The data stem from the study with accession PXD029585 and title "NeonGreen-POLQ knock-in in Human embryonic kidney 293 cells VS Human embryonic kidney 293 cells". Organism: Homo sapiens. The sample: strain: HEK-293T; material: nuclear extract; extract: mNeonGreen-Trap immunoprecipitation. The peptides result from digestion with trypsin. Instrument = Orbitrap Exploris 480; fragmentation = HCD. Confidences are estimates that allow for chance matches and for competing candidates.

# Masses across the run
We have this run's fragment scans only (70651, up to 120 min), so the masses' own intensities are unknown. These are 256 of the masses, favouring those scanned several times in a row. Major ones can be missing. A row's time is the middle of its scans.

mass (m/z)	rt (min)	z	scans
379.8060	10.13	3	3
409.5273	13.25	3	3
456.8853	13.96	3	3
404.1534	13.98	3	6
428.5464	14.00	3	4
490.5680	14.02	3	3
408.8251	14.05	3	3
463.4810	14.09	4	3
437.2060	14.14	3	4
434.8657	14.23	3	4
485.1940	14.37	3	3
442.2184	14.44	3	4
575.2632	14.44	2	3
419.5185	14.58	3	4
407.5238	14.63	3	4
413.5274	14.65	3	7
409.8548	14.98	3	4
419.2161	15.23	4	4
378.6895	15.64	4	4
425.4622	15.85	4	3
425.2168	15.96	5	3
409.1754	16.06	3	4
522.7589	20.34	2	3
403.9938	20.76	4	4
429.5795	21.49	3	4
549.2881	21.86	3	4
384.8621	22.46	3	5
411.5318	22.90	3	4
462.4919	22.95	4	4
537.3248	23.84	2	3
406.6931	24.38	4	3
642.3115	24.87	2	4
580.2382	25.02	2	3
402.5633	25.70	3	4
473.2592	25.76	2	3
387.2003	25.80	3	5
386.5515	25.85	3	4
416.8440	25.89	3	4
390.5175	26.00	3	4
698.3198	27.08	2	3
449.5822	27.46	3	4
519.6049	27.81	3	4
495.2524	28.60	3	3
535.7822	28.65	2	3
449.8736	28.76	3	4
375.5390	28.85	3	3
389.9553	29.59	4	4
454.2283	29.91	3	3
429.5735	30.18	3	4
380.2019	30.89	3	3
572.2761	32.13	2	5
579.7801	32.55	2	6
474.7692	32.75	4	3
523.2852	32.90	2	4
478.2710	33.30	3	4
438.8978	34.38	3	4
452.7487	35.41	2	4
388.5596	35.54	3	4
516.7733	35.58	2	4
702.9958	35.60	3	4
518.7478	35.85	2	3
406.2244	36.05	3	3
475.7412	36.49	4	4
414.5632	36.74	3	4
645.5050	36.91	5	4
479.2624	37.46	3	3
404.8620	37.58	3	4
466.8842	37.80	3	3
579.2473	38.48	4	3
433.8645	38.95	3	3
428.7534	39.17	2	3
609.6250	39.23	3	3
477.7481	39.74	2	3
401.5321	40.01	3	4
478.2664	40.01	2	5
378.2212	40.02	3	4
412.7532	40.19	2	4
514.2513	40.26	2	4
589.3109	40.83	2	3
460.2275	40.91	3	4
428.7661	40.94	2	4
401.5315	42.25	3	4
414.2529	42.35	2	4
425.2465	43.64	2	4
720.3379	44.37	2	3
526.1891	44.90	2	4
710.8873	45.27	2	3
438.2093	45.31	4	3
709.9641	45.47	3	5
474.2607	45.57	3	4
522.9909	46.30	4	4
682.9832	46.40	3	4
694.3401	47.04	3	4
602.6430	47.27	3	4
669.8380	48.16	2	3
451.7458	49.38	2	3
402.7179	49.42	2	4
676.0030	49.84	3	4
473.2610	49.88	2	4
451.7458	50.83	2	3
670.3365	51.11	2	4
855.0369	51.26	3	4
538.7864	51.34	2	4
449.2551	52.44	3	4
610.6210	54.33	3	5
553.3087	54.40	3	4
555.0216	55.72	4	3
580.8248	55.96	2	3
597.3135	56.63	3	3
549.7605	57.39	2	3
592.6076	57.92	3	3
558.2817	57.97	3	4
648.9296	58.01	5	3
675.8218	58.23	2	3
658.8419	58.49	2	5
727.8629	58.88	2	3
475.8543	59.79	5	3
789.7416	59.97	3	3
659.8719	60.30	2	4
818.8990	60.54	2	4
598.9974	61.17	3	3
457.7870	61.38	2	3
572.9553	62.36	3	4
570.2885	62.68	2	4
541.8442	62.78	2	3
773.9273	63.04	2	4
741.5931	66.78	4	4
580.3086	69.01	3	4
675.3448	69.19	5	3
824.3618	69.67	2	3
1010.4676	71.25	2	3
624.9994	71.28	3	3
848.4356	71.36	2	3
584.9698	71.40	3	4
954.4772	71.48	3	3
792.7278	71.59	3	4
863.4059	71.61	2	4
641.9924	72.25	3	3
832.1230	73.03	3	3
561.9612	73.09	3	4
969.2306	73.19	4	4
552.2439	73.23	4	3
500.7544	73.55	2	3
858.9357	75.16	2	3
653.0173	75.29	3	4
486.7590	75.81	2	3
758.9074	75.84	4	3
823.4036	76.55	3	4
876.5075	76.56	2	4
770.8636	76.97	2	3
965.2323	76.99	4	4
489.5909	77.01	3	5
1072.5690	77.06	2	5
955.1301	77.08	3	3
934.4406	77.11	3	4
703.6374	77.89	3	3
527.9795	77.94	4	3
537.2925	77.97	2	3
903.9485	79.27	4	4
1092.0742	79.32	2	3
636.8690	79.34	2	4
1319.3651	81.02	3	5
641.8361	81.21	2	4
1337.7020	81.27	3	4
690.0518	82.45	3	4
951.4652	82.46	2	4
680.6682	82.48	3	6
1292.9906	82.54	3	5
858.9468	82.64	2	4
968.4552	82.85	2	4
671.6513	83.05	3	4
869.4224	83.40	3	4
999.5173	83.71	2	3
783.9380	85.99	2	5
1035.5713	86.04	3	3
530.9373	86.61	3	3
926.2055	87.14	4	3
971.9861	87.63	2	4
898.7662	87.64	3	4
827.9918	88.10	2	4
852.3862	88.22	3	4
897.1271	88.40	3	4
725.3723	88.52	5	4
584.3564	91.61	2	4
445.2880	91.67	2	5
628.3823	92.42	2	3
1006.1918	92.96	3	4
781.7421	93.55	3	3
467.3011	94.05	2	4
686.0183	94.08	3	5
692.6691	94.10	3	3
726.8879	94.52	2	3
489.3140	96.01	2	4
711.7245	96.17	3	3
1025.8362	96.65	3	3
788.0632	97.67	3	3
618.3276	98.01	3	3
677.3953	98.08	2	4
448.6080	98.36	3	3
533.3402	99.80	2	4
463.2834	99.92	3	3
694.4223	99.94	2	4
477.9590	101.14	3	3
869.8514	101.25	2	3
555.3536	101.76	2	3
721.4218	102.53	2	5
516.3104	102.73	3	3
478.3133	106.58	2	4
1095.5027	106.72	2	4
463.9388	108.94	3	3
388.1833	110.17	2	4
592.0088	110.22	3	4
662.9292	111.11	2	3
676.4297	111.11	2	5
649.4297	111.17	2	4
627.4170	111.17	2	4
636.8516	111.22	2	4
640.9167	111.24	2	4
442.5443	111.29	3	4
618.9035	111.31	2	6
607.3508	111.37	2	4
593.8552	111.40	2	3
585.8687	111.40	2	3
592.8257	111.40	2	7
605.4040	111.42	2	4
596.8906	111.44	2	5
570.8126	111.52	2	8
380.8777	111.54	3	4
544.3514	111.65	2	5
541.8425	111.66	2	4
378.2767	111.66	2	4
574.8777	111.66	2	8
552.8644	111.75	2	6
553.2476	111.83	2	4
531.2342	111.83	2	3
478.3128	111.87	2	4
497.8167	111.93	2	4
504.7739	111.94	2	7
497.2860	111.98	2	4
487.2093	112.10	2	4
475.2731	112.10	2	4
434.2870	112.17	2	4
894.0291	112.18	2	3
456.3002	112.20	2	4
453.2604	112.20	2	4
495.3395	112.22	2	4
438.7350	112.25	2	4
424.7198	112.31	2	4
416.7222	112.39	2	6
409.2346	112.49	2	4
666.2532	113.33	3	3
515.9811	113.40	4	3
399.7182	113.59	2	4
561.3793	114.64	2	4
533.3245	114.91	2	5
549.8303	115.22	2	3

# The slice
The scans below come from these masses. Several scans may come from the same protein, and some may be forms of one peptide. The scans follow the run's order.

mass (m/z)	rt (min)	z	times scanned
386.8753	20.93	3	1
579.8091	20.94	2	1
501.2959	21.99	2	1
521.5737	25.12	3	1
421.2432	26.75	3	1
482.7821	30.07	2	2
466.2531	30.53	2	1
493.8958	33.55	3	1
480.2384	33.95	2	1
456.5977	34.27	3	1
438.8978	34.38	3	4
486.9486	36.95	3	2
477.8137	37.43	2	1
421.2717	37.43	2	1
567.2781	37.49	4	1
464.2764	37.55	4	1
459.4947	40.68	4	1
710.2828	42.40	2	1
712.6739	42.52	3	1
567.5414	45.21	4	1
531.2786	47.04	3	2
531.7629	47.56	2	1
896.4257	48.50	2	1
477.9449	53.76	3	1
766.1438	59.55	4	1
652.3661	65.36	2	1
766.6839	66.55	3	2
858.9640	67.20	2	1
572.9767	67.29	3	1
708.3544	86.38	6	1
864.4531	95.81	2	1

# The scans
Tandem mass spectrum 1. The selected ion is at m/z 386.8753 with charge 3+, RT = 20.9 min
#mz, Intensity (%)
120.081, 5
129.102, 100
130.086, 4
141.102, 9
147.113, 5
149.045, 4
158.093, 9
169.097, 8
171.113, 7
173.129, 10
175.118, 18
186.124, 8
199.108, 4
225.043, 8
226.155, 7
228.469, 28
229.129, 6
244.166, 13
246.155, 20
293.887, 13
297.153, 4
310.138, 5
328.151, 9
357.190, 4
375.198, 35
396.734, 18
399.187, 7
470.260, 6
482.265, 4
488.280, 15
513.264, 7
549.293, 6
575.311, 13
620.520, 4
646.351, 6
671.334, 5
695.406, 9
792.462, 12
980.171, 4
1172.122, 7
Fragment annotation: 158.09 y_1-NH3; 169.10 b_2-NH3; 175.12 y_1; 186.12 b_2; 229.13 y_2-NH3; 246.16 y_2; 310.14 int(PTE-H2O); 328.15 int(PTE); 357.19 y_3-H2O; 375.20 y_3; 399.19 int(PTEA); 488.28 y_4; 513.26 b_5; 575.31 y_5; 646.35 y_6; 671.33 b_7
Candidates, best first:
1. GKPTEASIEAR: very strong, 98%

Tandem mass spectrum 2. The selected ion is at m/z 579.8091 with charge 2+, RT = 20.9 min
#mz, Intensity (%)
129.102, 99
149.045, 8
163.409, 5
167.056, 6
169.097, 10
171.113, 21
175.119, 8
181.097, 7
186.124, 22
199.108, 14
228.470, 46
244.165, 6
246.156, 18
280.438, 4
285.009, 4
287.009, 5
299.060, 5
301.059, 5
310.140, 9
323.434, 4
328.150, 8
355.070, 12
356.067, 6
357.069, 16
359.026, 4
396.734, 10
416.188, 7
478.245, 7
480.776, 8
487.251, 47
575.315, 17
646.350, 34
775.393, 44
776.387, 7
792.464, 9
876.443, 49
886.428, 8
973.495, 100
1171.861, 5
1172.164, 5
The same neutral mass as scan 1, in a different charge state and at about the same time. The peaks in common include scan 1's b_2, y_1, y_2, y_5 and y_6.
Fragment annotation: 169.10 b_2-NH3; 171.11 int(PT-CO); 175.12 y_1; 181.10 int(PT-H2O); 186.12 b_2; 199.11 int(PT); 246.16 y_2; 310.14 int(PTE-H2O); 328.15 int(PTE); 478.25 y_9-H2O(2+); 487.25 y_9(2+); 575.32 y_5; 646.35 y_6; 775.39 y_7; 876.44 y_8; 973.50 y_9
Candidates, best first:
1. GKPTEASIEAR: very strong, 99%

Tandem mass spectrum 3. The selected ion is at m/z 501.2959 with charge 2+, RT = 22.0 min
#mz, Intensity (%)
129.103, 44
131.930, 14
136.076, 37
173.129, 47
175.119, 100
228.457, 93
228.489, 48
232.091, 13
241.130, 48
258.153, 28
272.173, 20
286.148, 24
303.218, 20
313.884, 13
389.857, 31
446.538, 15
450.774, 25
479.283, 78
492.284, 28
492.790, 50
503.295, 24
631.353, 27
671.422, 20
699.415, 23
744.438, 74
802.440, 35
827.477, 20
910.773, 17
Fragment annotation: 175.12 y_1; 241.13 b_2-NH3; 258.15 b_2; 286.15 y_2-NH3; 450.77 y_7(2+); 503.30 y_4; 631.35 y_5; 671.42 a_6; 699.42 b_6; 744.44 y_6; 827.48 b_7
Candidates, best first:
1. TRLQSLQR: strong, 95%

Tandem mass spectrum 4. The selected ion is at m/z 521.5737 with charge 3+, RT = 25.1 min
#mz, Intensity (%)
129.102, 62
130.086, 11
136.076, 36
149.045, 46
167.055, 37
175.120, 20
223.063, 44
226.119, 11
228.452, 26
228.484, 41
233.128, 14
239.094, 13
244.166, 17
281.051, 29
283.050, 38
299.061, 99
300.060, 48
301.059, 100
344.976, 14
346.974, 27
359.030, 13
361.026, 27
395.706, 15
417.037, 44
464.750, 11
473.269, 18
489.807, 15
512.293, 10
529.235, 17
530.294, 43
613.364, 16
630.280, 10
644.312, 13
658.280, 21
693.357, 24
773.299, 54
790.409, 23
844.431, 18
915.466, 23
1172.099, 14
Fragment annotation: 129.10 y_1-H2O; 130.09 y_1-NH3; 136.08 imm(Y); 395.71 y_7(2+); 473.27 y_4; 529.24 b_4; 530.29 y_5; 630.28 a_5; 658.28 b_5; 693.36 y_6; 773.30 b_6; 790.41 y_7
Candidates, best first:
1. DERQEDPYGPQTK: very strong, 99%

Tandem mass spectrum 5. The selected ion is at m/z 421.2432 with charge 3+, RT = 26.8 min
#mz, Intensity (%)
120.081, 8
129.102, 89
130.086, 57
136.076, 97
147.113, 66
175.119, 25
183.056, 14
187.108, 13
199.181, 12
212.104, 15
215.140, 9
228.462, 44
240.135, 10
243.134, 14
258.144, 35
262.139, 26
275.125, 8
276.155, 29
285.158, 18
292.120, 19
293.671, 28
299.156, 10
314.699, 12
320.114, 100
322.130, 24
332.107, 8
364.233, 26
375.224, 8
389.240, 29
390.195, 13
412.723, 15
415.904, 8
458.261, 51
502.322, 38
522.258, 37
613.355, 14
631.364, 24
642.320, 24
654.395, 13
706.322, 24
Fragment annotation: 129.10 b_2(2+); 130.09 y_1-NH3; 136.08 imm(Y); 147.11 y_1; 212.10 int(PN); 215.14 int(EL-CO); 243.13 int(EL); 258.14 y_2-H2O; 276.16 y_2; 389.24 y_3; 502.32 y_4; 631.36 p(2+)
Candidates, best first:
1. KKPNYELLEK: very strong, 99%

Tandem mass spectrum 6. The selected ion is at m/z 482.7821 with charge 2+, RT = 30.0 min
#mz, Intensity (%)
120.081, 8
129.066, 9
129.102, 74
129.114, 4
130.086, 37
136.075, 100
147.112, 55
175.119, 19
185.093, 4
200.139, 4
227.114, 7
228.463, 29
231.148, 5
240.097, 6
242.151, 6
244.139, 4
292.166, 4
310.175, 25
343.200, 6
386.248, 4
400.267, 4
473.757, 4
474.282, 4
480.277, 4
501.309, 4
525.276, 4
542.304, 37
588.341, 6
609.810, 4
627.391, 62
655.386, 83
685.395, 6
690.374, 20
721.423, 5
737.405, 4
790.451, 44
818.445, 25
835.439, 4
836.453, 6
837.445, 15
Fragment annotation: 129.07 int(AG); 129.10 y_1-H2O; 129.11 imm(R); 130.09 y_1-NH3; 136.08 imm(Y); 147.11 y_1; 227.11 b_2-NH3; 242.15 int(GIA); 244.14 b_2; 292.17 y_2-H2O; 310.18 y_2; 480.28 y_4; 525.28 b_6-NH3; 542.30 b_6; 627.39 a_7; 655.39 b_7; 721.42 y_7; 790.45 a_8; 818.45 b_8
Candidates, best first:
1. SRGIAGLYK: very strong, 98%

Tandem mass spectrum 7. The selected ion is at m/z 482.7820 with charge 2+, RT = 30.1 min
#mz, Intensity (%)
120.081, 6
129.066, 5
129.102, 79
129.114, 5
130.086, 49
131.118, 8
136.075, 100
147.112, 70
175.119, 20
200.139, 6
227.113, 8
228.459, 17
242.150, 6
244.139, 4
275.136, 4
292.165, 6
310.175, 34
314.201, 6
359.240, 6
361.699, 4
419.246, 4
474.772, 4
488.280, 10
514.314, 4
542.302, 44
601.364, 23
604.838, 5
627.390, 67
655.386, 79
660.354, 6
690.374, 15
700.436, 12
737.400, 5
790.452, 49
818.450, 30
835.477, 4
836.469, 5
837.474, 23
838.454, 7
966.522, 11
The same precursor as scan 6 and at about the same time. Recurring here: scan 6's b_2, b_6, b_7, b_8, y_1 and y_2.
Fragment annotation: 129.07 int(AG); 129.10 y_1-H2O; 129.11 imm(R); 130.09 y_1-NH3; 136.08 imm(Y); 147.11 y_1; 227.11 b_2-NH3; 242.15 int(GIA); 244.14 b_2; 292.17 y_2-H2O; 310.18 y_2; 542.30 b_6; 627.39 a_7; 655.39 b_7; 790.45 a_8; 818.45 b_8
Candidates, best first:
1. SRGIAGLYK: very strong, 99%

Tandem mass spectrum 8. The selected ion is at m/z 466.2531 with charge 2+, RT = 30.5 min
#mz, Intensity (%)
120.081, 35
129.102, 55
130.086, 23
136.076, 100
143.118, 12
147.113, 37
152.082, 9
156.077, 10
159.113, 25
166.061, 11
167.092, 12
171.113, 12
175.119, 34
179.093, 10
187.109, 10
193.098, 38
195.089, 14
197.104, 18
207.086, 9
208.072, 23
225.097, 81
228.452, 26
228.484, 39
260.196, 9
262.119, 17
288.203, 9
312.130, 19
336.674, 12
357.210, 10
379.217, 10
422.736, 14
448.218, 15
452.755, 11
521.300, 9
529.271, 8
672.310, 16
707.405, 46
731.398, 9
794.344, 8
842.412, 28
Fragment annotation: 120.08 imm(F); 129.10 y_1-H2O; 130.09 y_1-NH3; 147.11 y_1; 197.10 a_2; 207.09 b_2-H2O; 225.10 b_2; 260.20 y_2; 312.13 b_3; 357.21 y_3-NH3; 422.74 y_7(2+); 448.22 int(SVFN); 521.30 y_4; 672.31 b_6; 707.41 y_6
Candidates, best first:
1. SHSVFNIK: very strong, 99%

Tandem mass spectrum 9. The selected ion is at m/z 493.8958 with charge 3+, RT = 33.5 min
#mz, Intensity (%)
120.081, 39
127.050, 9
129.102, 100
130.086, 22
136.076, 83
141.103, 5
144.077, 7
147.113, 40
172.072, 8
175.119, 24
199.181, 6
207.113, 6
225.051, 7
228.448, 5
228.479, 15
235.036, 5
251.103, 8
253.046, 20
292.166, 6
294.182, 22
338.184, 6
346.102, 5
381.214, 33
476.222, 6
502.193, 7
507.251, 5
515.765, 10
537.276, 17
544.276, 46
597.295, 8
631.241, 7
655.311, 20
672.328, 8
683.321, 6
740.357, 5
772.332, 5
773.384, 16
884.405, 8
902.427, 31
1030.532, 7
Fragment annotation: 120.08 imm(F); 129.10 y_1-H2O; 130.09 y_1-NH3; 136.08 imm(Y); 144.08 a_2; 147.11 y_1; 172.07 b_2; 251.10 int(YS); 292.17 int(YK); 294.18 y_2; 381.21 y_3; 507.25 y_8-NH3(2+); 515.77 y_8(2+); 544.28 y_4; 597.30 y_9(2+); 655.31 y_5-NH3; 683.32 y_11(2+); 773.38 y_6; 902.43 y_7
Candidates, best first:
1. NGDYKETQYSFK: very strong, 99%

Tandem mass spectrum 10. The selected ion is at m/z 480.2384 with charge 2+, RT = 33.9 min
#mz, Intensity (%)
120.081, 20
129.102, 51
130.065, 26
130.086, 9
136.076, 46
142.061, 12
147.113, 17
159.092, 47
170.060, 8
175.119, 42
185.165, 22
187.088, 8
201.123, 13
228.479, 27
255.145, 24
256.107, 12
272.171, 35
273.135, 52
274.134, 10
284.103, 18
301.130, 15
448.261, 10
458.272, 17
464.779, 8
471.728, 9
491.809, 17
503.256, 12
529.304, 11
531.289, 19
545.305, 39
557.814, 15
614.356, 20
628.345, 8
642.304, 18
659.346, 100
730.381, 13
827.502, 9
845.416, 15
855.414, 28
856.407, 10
Fragment annotation: 159.09 imm(W); 175.12 y_1; 255.15 y_2-NH3; 272.17 y_2; 273.14 a_2; 284.10 b_2-NH3; 301.13 b_2; 458.27 y_4; 471.73 p-NH3(2+); 545.31 y_5; 659.35 y_6
Candidates, best first:
1. NWNSSVPR: very strong, 99%

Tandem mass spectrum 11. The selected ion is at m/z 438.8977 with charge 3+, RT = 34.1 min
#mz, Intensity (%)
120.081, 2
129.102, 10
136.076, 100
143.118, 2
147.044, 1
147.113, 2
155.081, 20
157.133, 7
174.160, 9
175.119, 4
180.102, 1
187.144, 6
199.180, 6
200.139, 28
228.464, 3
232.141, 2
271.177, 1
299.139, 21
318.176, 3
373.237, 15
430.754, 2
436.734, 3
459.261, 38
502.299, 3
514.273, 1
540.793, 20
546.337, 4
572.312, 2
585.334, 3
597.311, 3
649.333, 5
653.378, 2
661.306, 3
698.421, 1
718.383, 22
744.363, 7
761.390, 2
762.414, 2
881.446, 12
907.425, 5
Fragment annotation: 120.08 imm(F); 129.10 y_1-H2O; 147.11 y_1; 318.18 y_3; 744.36 b_6-NH3; 761.39 b_6
Candidates, best first:
1. KVQEFEHVNGK: very weak, 25%
2. something else: moderate, 75%

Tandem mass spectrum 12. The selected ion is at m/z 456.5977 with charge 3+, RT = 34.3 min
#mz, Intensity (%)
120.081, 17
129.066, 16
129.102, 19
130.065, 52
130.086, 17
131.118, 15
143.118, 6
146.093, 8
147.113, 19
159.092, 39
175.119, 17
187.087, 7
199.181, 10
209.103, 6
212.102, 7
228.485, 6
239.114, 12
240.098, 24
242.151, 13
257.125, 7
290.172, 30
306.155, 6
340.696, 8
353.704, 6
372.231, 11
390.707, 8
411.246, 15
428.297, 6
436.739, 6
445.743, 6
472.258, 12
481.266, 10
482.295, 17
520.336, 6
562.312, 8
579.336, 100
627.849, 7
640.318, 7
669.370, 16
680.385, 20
Fragment annotation: 120.08 imm(F); 129.10 y_1-H2O; 130.09 y_1-NH3; 147.11 y_1; 199.18 a_2; 353.70 b_6(2+); 436.74 b_8-H2O(2+); 445.74 b_8(2+); 472.26 b_9-H2O(2+); 481.27 b_9(2+); 520.34 b_4; 627.85 y_11(2+)
Candidates, best first:
1. ILRHEGPSAFLK: very strong, 99%

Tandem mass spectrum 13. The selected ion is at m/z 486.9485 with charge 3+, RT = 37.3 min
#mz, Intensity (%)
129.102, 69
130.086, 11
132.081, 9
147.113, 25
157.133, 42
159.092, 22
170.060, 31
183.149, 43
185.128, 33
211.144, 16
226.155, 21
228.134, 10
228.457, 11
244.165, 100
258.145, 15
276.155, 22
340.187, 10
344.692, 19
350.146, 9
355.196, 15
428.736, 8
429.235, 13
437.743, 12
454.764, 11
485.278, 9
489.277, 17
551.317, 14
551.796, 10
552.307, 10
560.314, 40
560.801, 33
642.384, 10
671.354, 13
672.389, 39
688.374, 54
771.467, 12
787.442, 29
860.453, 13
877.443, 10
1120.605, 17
Fragment annotation: 129.10 y_1-H2O; 130.09 y_1-NH3; 147.11 y_1; 183.15 int(PL-CO); 211.14 int(PL); 226.16 b_2; 244.17 y_2; 344.69 b_6(2+); 350.15 int(PDH); 355.20 y_3-H2O; 428.74 b_8-H2O(2+); 429.24 b_8-NH3(2+); 437.74 b_8(2+); 454.76 y_8(2+); 485.28 b_9-H2O(2+); 551.32 b_5; 551.80 y_10-H2O(2+); 560.80 y_10(2+); 671.35 b_6-NH3; 672.39 y_6; 688.37 b_6; 771.47 y_7; 787.44 b_7; 1120.61 y_10
Candidates, best first:
1. KPLPDHVSIVEPK: very strong, 99%

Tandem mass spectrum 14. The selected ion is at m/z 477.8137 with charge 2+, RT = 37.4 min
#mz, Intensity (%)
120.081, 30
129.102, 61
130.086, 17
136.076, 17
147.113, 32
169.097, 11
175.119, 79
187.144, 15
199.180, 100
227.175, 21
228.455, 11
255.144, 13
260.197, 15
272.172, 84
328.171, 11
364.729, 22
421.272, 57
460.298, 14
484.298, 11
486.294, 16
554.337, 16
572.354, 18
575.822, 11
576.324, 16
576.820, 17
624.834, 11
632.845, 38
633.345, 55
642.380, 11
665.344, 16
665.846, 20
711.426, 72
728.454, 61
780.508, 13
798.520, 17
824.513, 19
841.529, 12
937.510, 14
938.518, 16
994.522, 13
Fragment annotation: 175.12 y_1; 199.18 a_2; 227.18 b_2; 364.73 y_7(2+); 421.27 y_8(2+); 484.30 y_4-NH3; 711.43 y_7-NH3; 728.45 y_7; 780.51 b_8; 824.51 y_8-NH3; 841.53 y_8
Candidates, best first:
1. LLGGLAVRR: strong, 90%

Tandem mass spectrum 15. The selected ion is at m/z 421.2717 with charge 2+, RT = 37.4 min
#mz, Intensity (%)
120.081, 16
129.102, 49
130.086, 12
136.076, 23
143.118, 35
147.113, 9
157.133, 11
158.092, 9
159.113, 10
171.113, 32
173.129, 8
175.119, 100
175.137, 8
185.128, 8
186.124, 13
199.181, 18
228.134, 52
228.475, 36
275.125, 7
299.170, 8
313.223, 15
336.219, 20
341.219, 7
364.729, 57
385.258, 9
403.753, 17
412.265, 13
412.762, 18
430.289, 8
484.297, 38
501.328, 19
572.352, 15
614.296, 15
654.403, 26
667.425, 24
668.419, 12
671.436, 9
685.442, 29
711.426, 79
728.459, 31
Compared with scan 14, this peptide measures about 113.08 Da lighter. The peaks in common include that scan's y_1, y_7 and y_7(2+). Shifted by that mass: that scan's b_8 to 667.43 (b_7 here).
Fragment annotation: 143.12 a_2; 157.13 int(LA-CO); 158.09 y_1-NH3; 171.11 b_2; 175.12 y_1; 185.13 int(LA); 228.13 b_3; 299.17 int(GGLA); 313.22 a_4; 336.22 y_6(2+); 341.22 b_4; 364.73 y_7(2+); 412.27 p-H2O(2+); 412.76 p-NH3(2+); 430.29 y_3; 484.30 y_4-NH3; 501.33 y_4; 654.40 y_6-NH3; 667.43 b_7; 671.44 y_6; 711.43 y_7-NH3; 728.46 y_7
Candidates, best first:
1. LGGLAVRR: very strong, 99%

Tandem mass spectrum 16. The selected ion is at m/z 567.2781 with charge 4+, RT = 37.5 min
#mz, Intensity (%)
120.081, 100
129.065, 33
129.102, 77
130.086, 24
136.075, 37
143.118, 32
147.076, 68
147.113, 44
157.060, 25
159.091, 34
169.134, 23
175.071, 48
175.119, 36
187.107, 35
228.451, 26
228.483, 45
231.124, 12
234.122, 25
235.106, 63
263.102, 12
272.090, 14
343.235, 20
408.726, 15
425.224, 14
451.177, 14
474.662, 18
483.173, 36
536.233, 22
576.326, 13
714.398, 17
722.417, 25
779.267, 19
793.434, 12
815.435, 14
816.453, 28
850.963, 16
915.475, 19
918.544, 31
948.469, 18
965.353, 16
Fragment annotation: 120.08 imm(F); 129.10 y_1-H2O; 130.09 y_1-NH3; 147.08 a_2; 147.11 y_1; 157.06 b_2-H2O; 175.07 b_2; 272.09 b_3-H2O; 343.24 y_3; 576.33 int(PVHNK); 714.40 y_12(2+); 722.42 y_6; 793.43 y_14(2+); 850.96 y_15(2+); 915.48 y_16(2+); 918.54 y_8
Candidates, best first:
1. SSDFEDSAHLMQPVHNKPVK: strong, 90%

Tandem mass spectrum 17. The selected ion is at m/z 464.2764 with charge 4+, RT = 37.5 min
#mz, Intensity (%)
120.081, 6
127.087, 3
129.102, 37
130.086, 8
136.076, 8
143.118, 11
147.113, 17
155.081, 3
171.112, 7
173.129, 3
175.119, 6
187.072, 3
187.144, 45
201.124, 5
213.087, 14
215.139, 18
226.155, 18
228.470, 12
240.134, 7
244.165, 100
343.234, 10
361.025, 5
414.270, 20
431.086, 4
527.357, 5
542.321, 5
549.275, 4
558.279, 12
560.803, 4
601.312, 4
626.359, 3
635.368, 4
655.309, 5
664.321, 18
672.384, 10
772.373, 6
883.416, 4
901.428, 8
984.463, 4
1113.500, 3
Relative to scan 13, the neutral mass is about 395.25 Da heavier. Shared peaks include that scan's y_1, y_2 and y_10(2+). Shifted by that mass, divided by the ion's charge: scan 13's b_6(2+) to 542.32 (b_10(2+) here), b_8(2+) to 635.37 (b_12(2+) here).
Fragment annotation: 129.10 y_1-H2O; 130.09 y_1-NH3; 143.12 a_2; 147.11 y_1; 171.11 b_2; 226.16 y_2-H2O; 244.17 y_2; 542.32 b_10(2+); 560.80 y_10(2+); 626.36 b_12-H2O(2+); 635.37 b_12(2+)
Candidates, best first:
1. IGPKKPLPDHVSIVEPK: strong, 90%

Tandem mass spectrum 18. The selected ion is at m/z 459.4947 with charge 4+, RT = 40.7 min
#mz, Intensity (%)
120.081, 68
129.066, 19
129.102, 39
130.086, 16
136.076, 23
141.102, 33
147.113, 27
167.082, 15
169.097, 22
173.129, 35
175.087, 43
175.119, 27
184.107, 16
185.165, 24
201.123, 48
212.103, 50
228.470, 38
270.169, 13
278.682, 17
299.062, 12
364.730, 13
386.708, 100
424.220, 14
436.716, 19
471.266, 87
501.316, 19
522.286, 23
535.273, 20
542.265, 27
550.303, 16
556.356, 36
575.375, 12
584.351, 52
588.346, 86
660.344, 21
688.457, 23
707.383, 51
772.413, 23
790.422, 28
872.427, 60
Fragment annotation: 129.10 y_1-H2O; 130.09 y_1-NH3; 136.08 imm(Y); 147.11 y_1; 424.22 y_4; 436.72 y_8(2+); 471.27 b_4; 522.29 b_10-NH3(2+); 542.27 y_10(2+); 556.36 a_5; 584.35 b_5; 660.34 y_6; 872.43 y_8
Candidates, best first:
1. SRINLPAPNPDHVGGYK: strong, 90%

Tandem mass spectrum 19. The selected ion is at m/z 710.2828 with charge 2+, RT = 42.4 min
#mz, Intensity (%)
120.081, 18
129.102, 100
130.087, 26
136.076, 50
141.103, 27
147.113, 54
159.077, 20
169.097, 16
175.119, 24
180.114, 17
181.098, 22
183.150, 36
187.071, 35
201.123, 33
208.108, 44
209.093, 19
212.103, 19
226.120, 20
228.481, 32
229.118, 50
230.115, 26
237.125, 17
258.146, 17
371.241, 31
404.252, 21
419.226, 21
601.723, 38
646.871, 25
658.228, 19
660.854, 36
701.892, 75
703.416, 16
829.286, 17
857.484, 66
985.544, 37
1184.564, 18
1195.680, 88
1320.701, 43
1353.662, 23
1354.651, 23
Fragment annotation: none made
Candidates, best first: no peptide assigned

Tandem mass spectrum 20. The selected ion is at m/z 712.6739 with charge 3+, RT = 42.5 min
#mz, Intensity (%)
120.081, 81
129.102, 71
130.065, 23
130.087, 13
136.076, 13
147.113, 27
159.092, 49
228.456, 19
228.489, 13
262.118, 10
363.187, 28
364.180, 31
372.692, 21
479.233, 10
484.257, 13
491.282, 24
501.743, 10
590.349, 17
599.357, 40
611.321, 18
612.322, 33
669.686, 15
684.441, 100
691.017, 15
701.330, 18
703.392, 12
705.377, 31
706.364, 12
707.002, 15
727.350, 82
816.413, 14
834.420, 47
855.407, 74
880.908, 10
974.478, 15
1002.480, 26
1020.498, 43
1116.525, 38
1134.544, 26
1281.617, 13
Fragment annotation: 120.08 imm(F); 129.10 y_1-H2O; 130.09 y_1-NH3; 147.11 y_1; 159.09 imm(W); 262.12 int(FN); 363.19 y_3; 364.18 b_8(2+); 484.26 b_6; 491.28 y_4; 501.74 b_10(2+); 590.35 y_5; 612.32 b_7; 705.38 y_6; 707.00 p-NH3(3+); 727.35 b_8; 816.41 y_7-H2O; 834.42 y_7; 855.41 b_9; 974.48 a_10; 1002.48 b_10; 1020.50 y_8; 1116.53 b_11; 1134.54 y_9; 1281.62 y_10
Candidates, best first:
1. GGVRGGQDQFNWEDVKTDK: very strong, 99%

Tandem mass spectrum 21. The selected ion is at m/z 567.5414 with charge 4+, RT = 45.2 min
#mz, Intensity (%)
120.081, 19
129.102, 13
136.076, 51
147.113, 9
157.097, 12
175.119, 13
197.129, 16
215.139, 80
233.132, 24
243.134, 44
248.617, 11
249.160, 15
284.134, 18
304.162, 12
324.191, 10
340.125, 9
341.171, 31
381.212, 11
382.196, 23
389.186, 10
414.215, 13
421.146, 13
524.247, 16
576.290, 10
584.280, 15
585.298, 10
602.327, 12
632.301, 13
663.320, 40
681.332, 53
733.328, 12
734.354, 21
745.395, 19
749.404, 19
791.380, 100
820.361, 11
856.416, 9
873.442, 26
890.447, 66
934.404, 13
Fragment annotation: 129.10 y_1-H2O; 136.08 imm(Y); 147.11 y_1; 340.13 b_3; 524.25 b_5; 585.30 y_5-NH3; 602.33 y_5
Candidates, best first:
1. SDHLAPSKPADAAQYLQQQAK: weak, 60%
2. something else: weak, 40%
Probably co-isolated: EIVGASTNWR (2+, m/z 566.79): 175.12 y_1; 243.13 b_2; 576.29 y_4; 663.32 y_5; 734.35 y_6; 791.38 y_7; 890.45 y_8

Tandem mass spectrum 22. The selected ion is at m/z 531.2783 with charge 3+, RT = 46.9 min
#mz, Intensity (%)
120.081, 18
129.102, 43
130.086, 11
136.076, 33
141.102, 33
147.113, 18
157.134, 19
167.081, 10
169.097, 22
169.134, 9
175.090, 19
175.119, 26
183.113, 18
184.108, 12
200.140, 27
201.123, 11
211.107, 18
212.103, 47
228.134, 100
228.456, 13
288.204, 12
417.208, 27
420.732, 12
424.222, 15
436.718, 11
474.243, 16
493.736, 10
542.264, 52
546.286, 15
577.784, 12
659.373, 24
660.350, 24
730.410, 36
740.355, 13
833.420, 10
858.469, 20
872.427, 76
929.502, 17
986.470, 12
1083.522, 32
Relative to scan 18, this peptide measures about 243.14 Da lighter. The peaks in common include that scan's y_1, y_4, y_6, y_8, y_8(2+) and y_10(2+). Shifted by that mass: scan 18's b_4 to 228.13 (b_2 here).
Fragment annotation: 129.10 y_1-H2O; 130.09 y_1-NH3; 136.08 imm(Y); 141.10 int(PA-CO); 147.11 y_1; 169.10 int(PA); 184.11 int(PN-CO); 200.14 a_2; 211.11 b_2-NH3; 212.10 int(PN); 228.13 b_2; 424.22 y_4; 436.72 y_8(2+); 493.74 y_9(2+); 542.26 y_10(2+); 577.78 y_11(2+); 660.35 y_6; 872.43 y_8; 986.47 y_9; 1083.52 y_10
Candidates, best first:
1. INLPAPNPDHVGGYK: very strong, 99%

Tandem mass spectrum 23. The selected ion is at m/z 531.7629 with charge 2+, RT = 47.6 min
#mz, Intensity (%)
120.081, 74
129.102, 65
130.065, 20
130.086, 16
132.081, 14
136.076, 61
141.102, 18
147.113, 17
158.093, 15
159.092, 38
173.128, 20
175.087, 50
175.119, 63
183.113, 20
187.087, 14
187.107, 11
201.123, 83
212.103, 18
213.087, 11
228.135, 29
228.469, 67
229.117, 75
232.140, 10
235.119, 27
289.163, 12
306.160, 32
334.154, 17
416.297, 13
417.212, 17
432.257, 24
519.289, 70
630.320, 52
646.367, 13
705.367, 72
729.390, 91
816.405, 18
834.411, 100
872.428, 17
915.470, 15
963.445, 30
Fragment annotation: 158.09 y_1-NH3; 159.09 imm(W); 175.12 y_1; 201.12 a_2; 229.12 b_2; 232.14 y_2; 432.26 y_4; 519.29 y_5; 705.37 y_6; 816.41 y_7-H2O; 834.41 y_7; 963.45 y_8
Candidates, best first:
1. VEEWSSLGR: very strong, 99%

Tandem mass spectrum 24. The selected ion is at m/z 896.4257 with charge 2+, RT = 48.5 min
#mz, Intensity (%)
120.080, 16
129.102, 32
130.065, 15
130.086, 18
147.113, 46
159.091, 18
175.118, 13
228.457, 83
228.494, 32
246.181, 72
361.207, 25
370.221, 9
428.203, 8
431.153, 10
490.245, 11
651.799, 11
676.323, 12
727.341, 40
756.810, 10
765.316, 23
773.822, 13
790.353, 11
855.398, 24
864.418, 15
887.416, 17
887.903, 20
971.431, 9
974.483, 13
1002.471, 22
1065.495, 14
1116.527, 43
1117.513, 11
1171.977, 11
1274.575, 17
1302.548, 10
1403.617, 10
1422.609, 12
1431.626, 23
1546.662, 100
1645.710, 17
Against scan 20, this peptide measures about 344.16 Da lighter. Recurring here: scan 20's b_8, b_9, b_10, b_11 and y_1. Shifted by that mass: scan 20's y_5 to 246.18 (y_2 here), y_6 to 361.21 (y_3 here), y_7 to 490.25 (y_4 here), y_8 to 676.32 (y_5 here).
Fragment annotation: 120.08 imm(F); 129.10 y_1-H2O; 130.09 y_1-NH3; 147.11 y_1; 159.09 imm(W); 246.18 y_2; 361.21 y_3; 370.22 b_4; 428.20 b_9(2+); 431.15 int(WED); 490.25 y_4; 651.80 b_12(2+); 676.32 y_5; 727.34 b_8; 765.32 b_14-NH3(2+); 773.82 b_14(2+); 790.35 y_6; 855.40 b_9; 887.42 p-H2O(2+); 887.90 p-NH3(2+); 1002.47 b_10; 1065.50 y_8; 1116.53 b_11; 1422.61 y_12; 1431.63 b_13; 1546.66 b_14; 1645.71 b_15
Candidates, best first:
1. GGVRGGQDQFNWEDVK: very strong, 99%

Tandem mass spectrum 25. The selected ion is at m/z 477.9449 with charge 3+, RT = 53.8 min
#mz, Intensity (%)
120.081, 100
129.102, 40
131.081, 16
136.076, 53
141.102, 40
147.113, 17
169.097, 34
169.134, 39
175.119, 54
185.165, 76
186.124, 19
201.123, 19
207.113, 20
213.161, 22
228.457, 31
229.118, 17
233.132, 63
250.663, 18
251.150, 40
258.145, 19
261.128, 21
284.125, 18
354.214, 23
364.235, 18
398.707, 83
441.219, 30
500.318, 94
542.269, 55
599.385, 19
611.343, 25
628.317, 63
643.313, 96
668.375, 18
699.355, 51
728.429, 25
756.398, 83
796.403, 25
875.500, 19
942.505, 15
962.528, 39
Fragment annotation: 120.08 imm(F); 129.10 y_1-H2O; 147.11 y_1; 185.17 a_2; 213.16 b_2; 250.66 y_5(2+); 258.15 int(LSG); 354.21 int(PAGK); 500.32 y_5; 599.39 y_6; 728.43 y_7; 875.50 y_8; 962.53 y_9
Candidates, best first:
1. VLSGISFEVPAGKK: very strong, 99%
Probably co-isolated: M[Oxidation]LLDSVLTTHER (3+, m/z 477.58): 175.12 y_1; 261.13 b_2; 441.22 y_3; 542.27 y_4; 643.31 y_5; 756.40 y_6; 942.51 y_8

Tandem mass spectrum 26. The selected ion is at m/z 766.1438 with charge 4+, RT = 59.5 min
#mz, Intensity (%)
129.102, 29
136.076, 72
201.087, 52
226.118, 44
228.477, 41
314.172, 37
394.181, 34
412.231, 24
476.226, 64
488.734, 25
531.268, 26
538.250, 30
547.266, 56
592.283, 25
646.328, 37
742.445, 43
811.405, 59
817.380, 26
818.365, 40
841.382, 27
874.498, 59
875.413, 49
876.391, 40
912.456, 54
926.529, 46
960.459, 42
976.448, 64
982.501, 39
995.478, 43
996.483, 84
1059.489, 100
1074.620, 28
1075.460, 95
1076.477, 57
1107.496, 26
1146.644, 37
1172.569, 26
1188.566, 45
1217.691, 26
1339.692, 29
Fragment annotation: 129.10 y_1-H2O; 136.08 imm(Y); 394.18 b_3; 592.28 b_5; 742.45 y_8; 926.53 y_10; 982.50 y_18(2+); 1339.69 y_13
Candidates, best first:
1. QHQPTPQPALPYNHIYSYPSPITAAAAK: strong, 90%

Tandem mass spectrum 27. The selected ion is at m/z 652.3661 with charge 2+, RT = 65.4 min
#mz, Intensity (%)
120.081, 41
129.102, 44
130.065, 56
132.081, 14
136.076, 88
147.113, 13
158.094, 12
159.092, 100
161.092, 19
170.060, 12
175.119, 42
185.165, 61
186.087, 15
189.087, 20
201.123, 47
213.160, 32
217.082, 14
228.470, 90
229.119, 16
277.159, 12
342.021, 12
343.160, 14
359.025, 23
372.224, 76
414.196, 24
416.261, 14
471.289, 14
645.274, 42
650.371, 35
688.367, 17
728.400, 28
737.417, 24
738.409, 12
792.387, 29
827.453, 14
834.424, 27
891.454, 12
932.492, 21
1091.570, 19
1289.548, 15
Compared with scan 25, the neutral mass is about 128.10 Da lighter. The peaks in common include scan 25's b_2 and y_1. Shifted by that mass: scan 25's y_5 to 372.22 (y_4 here), y_6 to 471.29 (y_5 here), y_9 to 834.42 (y_8 here).
Fragment annotation: 120.08 imm(F); 129.10 y_1-H2O; 147.11 y_1; 185.17 a_2; 213.16 b_2; 372.22 y_4; 471.29 y_5; 834.42 y_8; 932.49 b_9; 1091.57 y_11
Candidates, best first:
1. VLSGISFEVPAGK: strong, 90%

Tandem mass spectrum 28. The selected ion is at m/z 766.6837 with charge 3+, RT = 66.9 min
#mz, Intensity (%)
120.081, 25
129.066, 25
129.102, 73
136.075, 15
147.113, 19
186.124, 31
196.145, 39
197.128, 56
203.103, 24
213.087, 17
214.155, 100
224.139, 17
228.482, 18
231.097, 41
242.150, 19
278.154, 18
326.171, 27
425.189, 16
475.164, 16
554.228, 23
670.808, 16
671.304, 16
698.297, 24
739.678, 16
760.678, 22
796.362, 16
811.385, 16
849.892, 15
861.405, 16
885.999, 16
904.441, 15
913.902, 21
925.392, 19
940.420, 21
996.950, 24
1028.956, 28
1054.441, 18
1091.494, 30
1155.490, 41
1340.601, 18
Fragment annotation: 129.10 y_1-H2O; 147.11 y_1; 186.12 int(GK); 203.10 int(TE-CO); 213.09 int(TE-H2O); 214.16 a_2; 224.14 b_2-H2O; 231.10 int(TE); 242.15 b_2; 278.15 y_2; 326.17 b_3-NH3; 425.19 y_3; 475.16 int(TEED); 554.23 y_4; 670.81 y_11(2+); 671.30 y_11(2+) 13C; 698.30 b_6-H2O; 760.68 p-H2O(3+); 796.36 y_6; 811.39 b_7-H2O; 861.41 y_7-CH4SO; 913.90 y_15(2+); 925.39 y_7; 940.42 b_8-H2O; 996.95 y_17-CH4SO(2+); 1028.96 y_17(2+); 1054.44 y_8; 1091.49 y_9-CH4SO; 1155.49 y_9; 1340.60 y_11
Candidates, best first:
1. QITEEDLEGKTEEEIEM[Oxidation]MK: strong, 85%
2. QITEEDLEGKTEEEIEMM[Oxidation]K: very weak, 10%

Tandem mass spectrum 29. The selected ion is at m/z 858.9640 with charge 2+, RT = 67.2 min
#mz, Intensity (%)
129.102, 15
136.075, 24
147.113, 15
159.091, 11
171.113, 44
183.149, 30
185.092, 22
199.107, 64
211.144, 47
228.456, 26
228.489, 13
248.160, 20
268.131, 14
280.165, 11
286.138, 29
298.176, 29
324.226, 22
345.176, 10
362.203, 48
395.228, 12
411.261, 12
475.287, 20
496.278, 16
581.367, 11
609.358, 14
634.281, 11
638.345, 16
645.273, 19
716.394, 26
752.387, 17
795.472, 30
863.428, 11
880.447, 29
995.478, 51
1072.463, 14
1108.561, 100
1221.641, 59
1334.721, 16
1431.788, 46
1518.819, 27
Fragment annotation: 129.10 y_1-H2O; 136.08 imm(Y); 147.11 y_1; 171.11 a_2; 183.15 int(PL-CO); 185.09 int(PS); 199.11 b_2; 211.14 int(PL); 248.16 y_2; 268.13 b_3-H2O; 280.17 int(SPL-H2O); 286.14 b_3; 298.18 int(SPL); 324.23 int(PLI); 345.18 y_3-NH3; 362.20 y_3; 395.23 int(PSPL); 411.26 int(SPLI); 475.29 y_4; 496.28 b_5; 581.37 a_6; 609.36 b_6; 638.35 y_5; 716.39 y_12(2+); 752.39 y_6; 863.43 y_7-NH3; 880.45 y_7; 995.48 y_8; 1108.56 y_9; 1221.64 y_10; 1334.72 y_11; 1431.79 y_12; 1518.82 y_13
Candidates, best first:
1. TPSPLILDQNYINTK: very strong, 99%

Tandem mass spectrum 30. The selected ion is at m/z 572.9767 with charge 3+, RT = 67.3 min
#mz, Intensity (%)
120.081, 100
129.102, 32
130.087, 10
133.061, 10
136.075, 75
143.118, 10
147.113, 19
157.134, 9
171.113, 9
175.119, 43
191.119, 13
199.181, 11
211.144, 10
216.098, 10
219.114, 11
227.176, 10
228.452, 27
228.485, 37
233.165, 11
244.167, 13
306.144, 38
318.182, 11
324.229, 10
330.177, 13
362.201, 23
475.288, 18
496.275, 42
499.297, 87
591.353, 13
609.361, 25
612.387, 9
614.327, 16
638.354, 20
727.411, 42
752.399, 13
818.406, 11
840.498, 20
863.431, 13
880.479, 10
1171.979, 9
Same neutral mass as scan 29, at another charge and at about the same time. Recurring here: scan 29's b_5, b_6, y_1, y_3, y_4, y_5 and y_6.
Fragment annotation: 129.10 y_1-H2O; 130.09 y_1-NH3; 136.08 imm(Y); 147.11 y_1; 171.11 a_2; 324.23 int(PLI); 362.20 y_3; 475.29 y_4; 496.28 b_5; 591.35 b_6-H2O; 609.36 b_6; 638.35 y_5; 752.40 y_6; 863.43 y_7-NH3
Candidates, best first:
1. TPSPLILDQNYINTK: very strong, 99%

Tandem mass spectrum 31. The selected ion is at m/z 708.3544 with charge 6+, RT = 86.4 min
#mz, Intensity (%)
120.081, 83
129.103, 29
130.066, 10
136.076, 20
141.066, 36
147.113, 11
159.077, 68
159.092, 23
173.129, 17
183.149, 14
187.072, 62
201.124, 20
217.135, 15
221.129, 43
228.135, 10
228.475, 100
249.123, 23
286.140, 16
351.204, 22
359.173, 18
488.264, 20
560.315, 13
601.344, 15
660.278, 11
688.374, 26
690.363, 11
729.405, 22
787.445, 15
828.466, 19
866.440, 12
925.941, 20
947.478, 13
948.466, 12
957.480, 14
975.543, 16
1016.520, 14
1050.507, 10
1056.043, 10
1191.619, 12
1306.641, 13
Fragment annotation: 120.08 imm(F); 129.10 y_1-H2O; 147.11 y_1; 159.08 a_2; 159.09 imm(W); 187.07 b_2; 201.12 y_5(3+); 221.13 int(TF-CO); 228.14 int(QV); 249.12 int(TF); 286.14 b_3; 351.20 y_3; 359.17 int(PFN); 488.26 y_4; 601.34 y_5; 660.28 int(PFNWD); 729.41 y_6; 828.47 y_7; 925.94 y_15(2+); 975.54 y_8; 1191.62 y_10; 1306.64 y_11
Candidates, best first:
1. GEVTFEDVKQVFGQTTIHQHIPFNWDSEFVQLHFGK: strong, 90%

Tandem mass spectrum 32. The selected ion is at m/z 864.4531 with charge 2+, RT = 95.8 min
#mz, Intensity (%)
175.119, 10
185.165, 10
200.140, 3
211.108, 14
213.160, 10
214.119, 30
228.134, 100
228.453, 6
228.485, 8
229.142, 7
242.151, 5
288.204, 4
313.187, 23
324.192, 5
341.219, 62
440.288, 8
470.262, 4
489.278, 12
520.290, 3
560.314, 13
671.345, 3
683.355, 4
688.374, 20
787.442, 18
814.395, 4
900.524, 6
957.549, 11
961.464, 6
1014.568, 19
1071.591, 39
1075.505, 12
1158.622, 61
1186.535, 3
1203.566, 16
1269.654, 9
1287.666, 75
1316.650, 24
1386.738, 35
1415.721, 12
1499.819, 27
Fragment annotation: 175.12 y_1; 214.12 b_2; 288.20 y_2; 313.19 b_3; 341.22 int(VLQ); 440.29 int(VVLQ); 520.29 y_4; 683.36 y_5; 814.40 y_6; 961.46 y_7; 1075.51 y_8; 1186.54 y_9-NH3; 1203.57 y_9; 1316.65 y_10; 1415.72 y_11
Candidates, best first:
1. VNVVLQNFMYTMLR: very strong, 99%

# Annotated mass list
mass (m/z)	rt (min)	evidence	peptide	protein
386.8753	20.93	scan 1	GKPTEASIEAR	SDAD1
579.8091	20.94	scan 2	GKPTEASIEAR	SDAD1
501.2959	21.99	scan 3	TRLQSLQR	SLC25A22
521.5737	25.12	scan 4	DERQEDPYGPQTK	NKRF
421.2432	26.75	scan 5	KKPNYELLEK	CCNL1
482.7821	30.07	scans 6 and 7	SRGIAGLYK	SLC25A22
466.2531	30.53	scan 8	SHSVFNIK	KIF23
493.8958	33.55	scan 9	NGDYKETQYSFK	KIF23
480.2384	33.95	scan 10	NWNSSVPR	DUSP11
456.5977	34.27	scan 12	ILRHEGPSAFLK	SLC25A22
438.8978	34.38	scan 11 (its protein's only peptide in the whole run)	KVQEFEHVNGK (only a guess)	CHD5, if the peptide is right (rests on one peptide)
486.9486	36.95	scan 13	KPLPDHVSIVEPK	RPS3
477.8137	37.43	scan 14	LLGGLAVRR	RPS3
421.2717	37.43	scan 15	LGGLAVRR	RPS3
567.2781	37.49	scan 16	SSDFEDSAHLMQPVHNKPVK	DUSP11
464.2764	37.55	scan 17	IGPKKPLPDHVSIVEPK	RPS3
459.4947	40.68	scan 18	SRINLPAPNPDHVGGYK	SLC25A13
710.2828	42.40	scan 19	no label	-
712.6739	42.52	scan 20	GGVRGGQDQFNWEDVKTDK	MMTAG2
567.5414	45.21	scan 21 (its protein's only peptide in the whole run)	SDHLAPSKPADAAQYLQQQAK (uncertain)	FOXB1, if the peptide is right (rests on one peptide)
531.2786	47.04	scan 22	INLPAPNPDHVGGYK	SLC25A13
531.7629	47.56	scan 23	VEEWSSLGR	PAX9
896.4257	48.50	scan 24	GGVRGGQDQFNWEDVK	MMTAG2
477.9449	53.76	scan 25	VLSGISFEVPAGKK	ABCB7
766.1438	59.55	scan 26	QHQPTPQPALPYNHIYSYPSPITAAAAK	PAX9
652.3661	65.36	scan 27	VLSGISFEVPAGK	ABCB7
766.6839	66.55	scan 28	QITEEDLEGKTEEEIEM[Oxidation]MK (site uncertain)	SNRNP27
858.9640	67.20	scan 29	TPSPLILDQNYINTK	CCNL1
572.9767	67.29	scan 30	TPSPLILDQNYINTK	CCNL1
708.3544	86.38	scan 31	GEVTFEDVKQVFGQTTIHQHIPFNWDSEFVQLHFGK	SLC25A13
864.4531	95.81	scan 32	VNVVLQNFMYTMLR	SDAD1

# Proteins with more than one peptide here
- Scans 1, 2 and 32: 2 peptides of Protein SDA1 homolog (SDAD1, Q9NVU7). These scans cover residues 157-170 and 453-463 of its 687 residues.
- Scans 3, 6, 7 and 12: 3 peptides of Mitochondrial glutamate carrier 1 (SLC25A22, Q9H936). These scans cover residues 180-188, 251-258 and 275-286 of its 323 residues.
- Scans 5, 29 and 30: 2 peptides of Cyclin-L1 (CCNL1, Q9UK58). These scans cover residues 164-178 and 292-301 of its 526 residues.
- Scans 8 and 9: 2 peptides of Kinesin-like protein KIF23 (KIF23, Q02241). These scans cover residues 65-76 and 301-308 of its 960 residues.
- Scans 10 and 16: 2 peptides of RNA/RNP complex-1-interacting phosphatase (DUSP11, O75319). These scans cover residues 207-234 of its 330 residues.
- Scans 13, 14, 15 and 17: 4 peptides of Small ribosomal subunit protein uS3 (RPS3, P23396). These scans cover residues 109-117 and 198-214 of its 243 residues.
- Scans 18, 22 and 31: 3 peptides of Electrogenic aspartate/glutamate antiporter SLC25A13, mitochondrial (SLC25A13, Q9UJS0). These scans cover residues 105-140 and 625-641 of its 675 residues.
- Scans 20 and 24: 2 peptides of Multiple myeloma tumor-associated protein 2 (MMTAG2, Q9BU76). These scans cover residues 7-25 of its 263 residues.
- Scans 23 and 26: 2 peptides of Paired box protein Pax-9 (PAX9, P55771). These scans cover residues 145-172 and 222-230 of its 341 residues.
- Scans 25 and 27: 2 peptides of Iron-sulfur clusters transporter ABCB7, mitochondrial (ABCB7, O75027). These scans cover residues 487-500 of its 752 residues.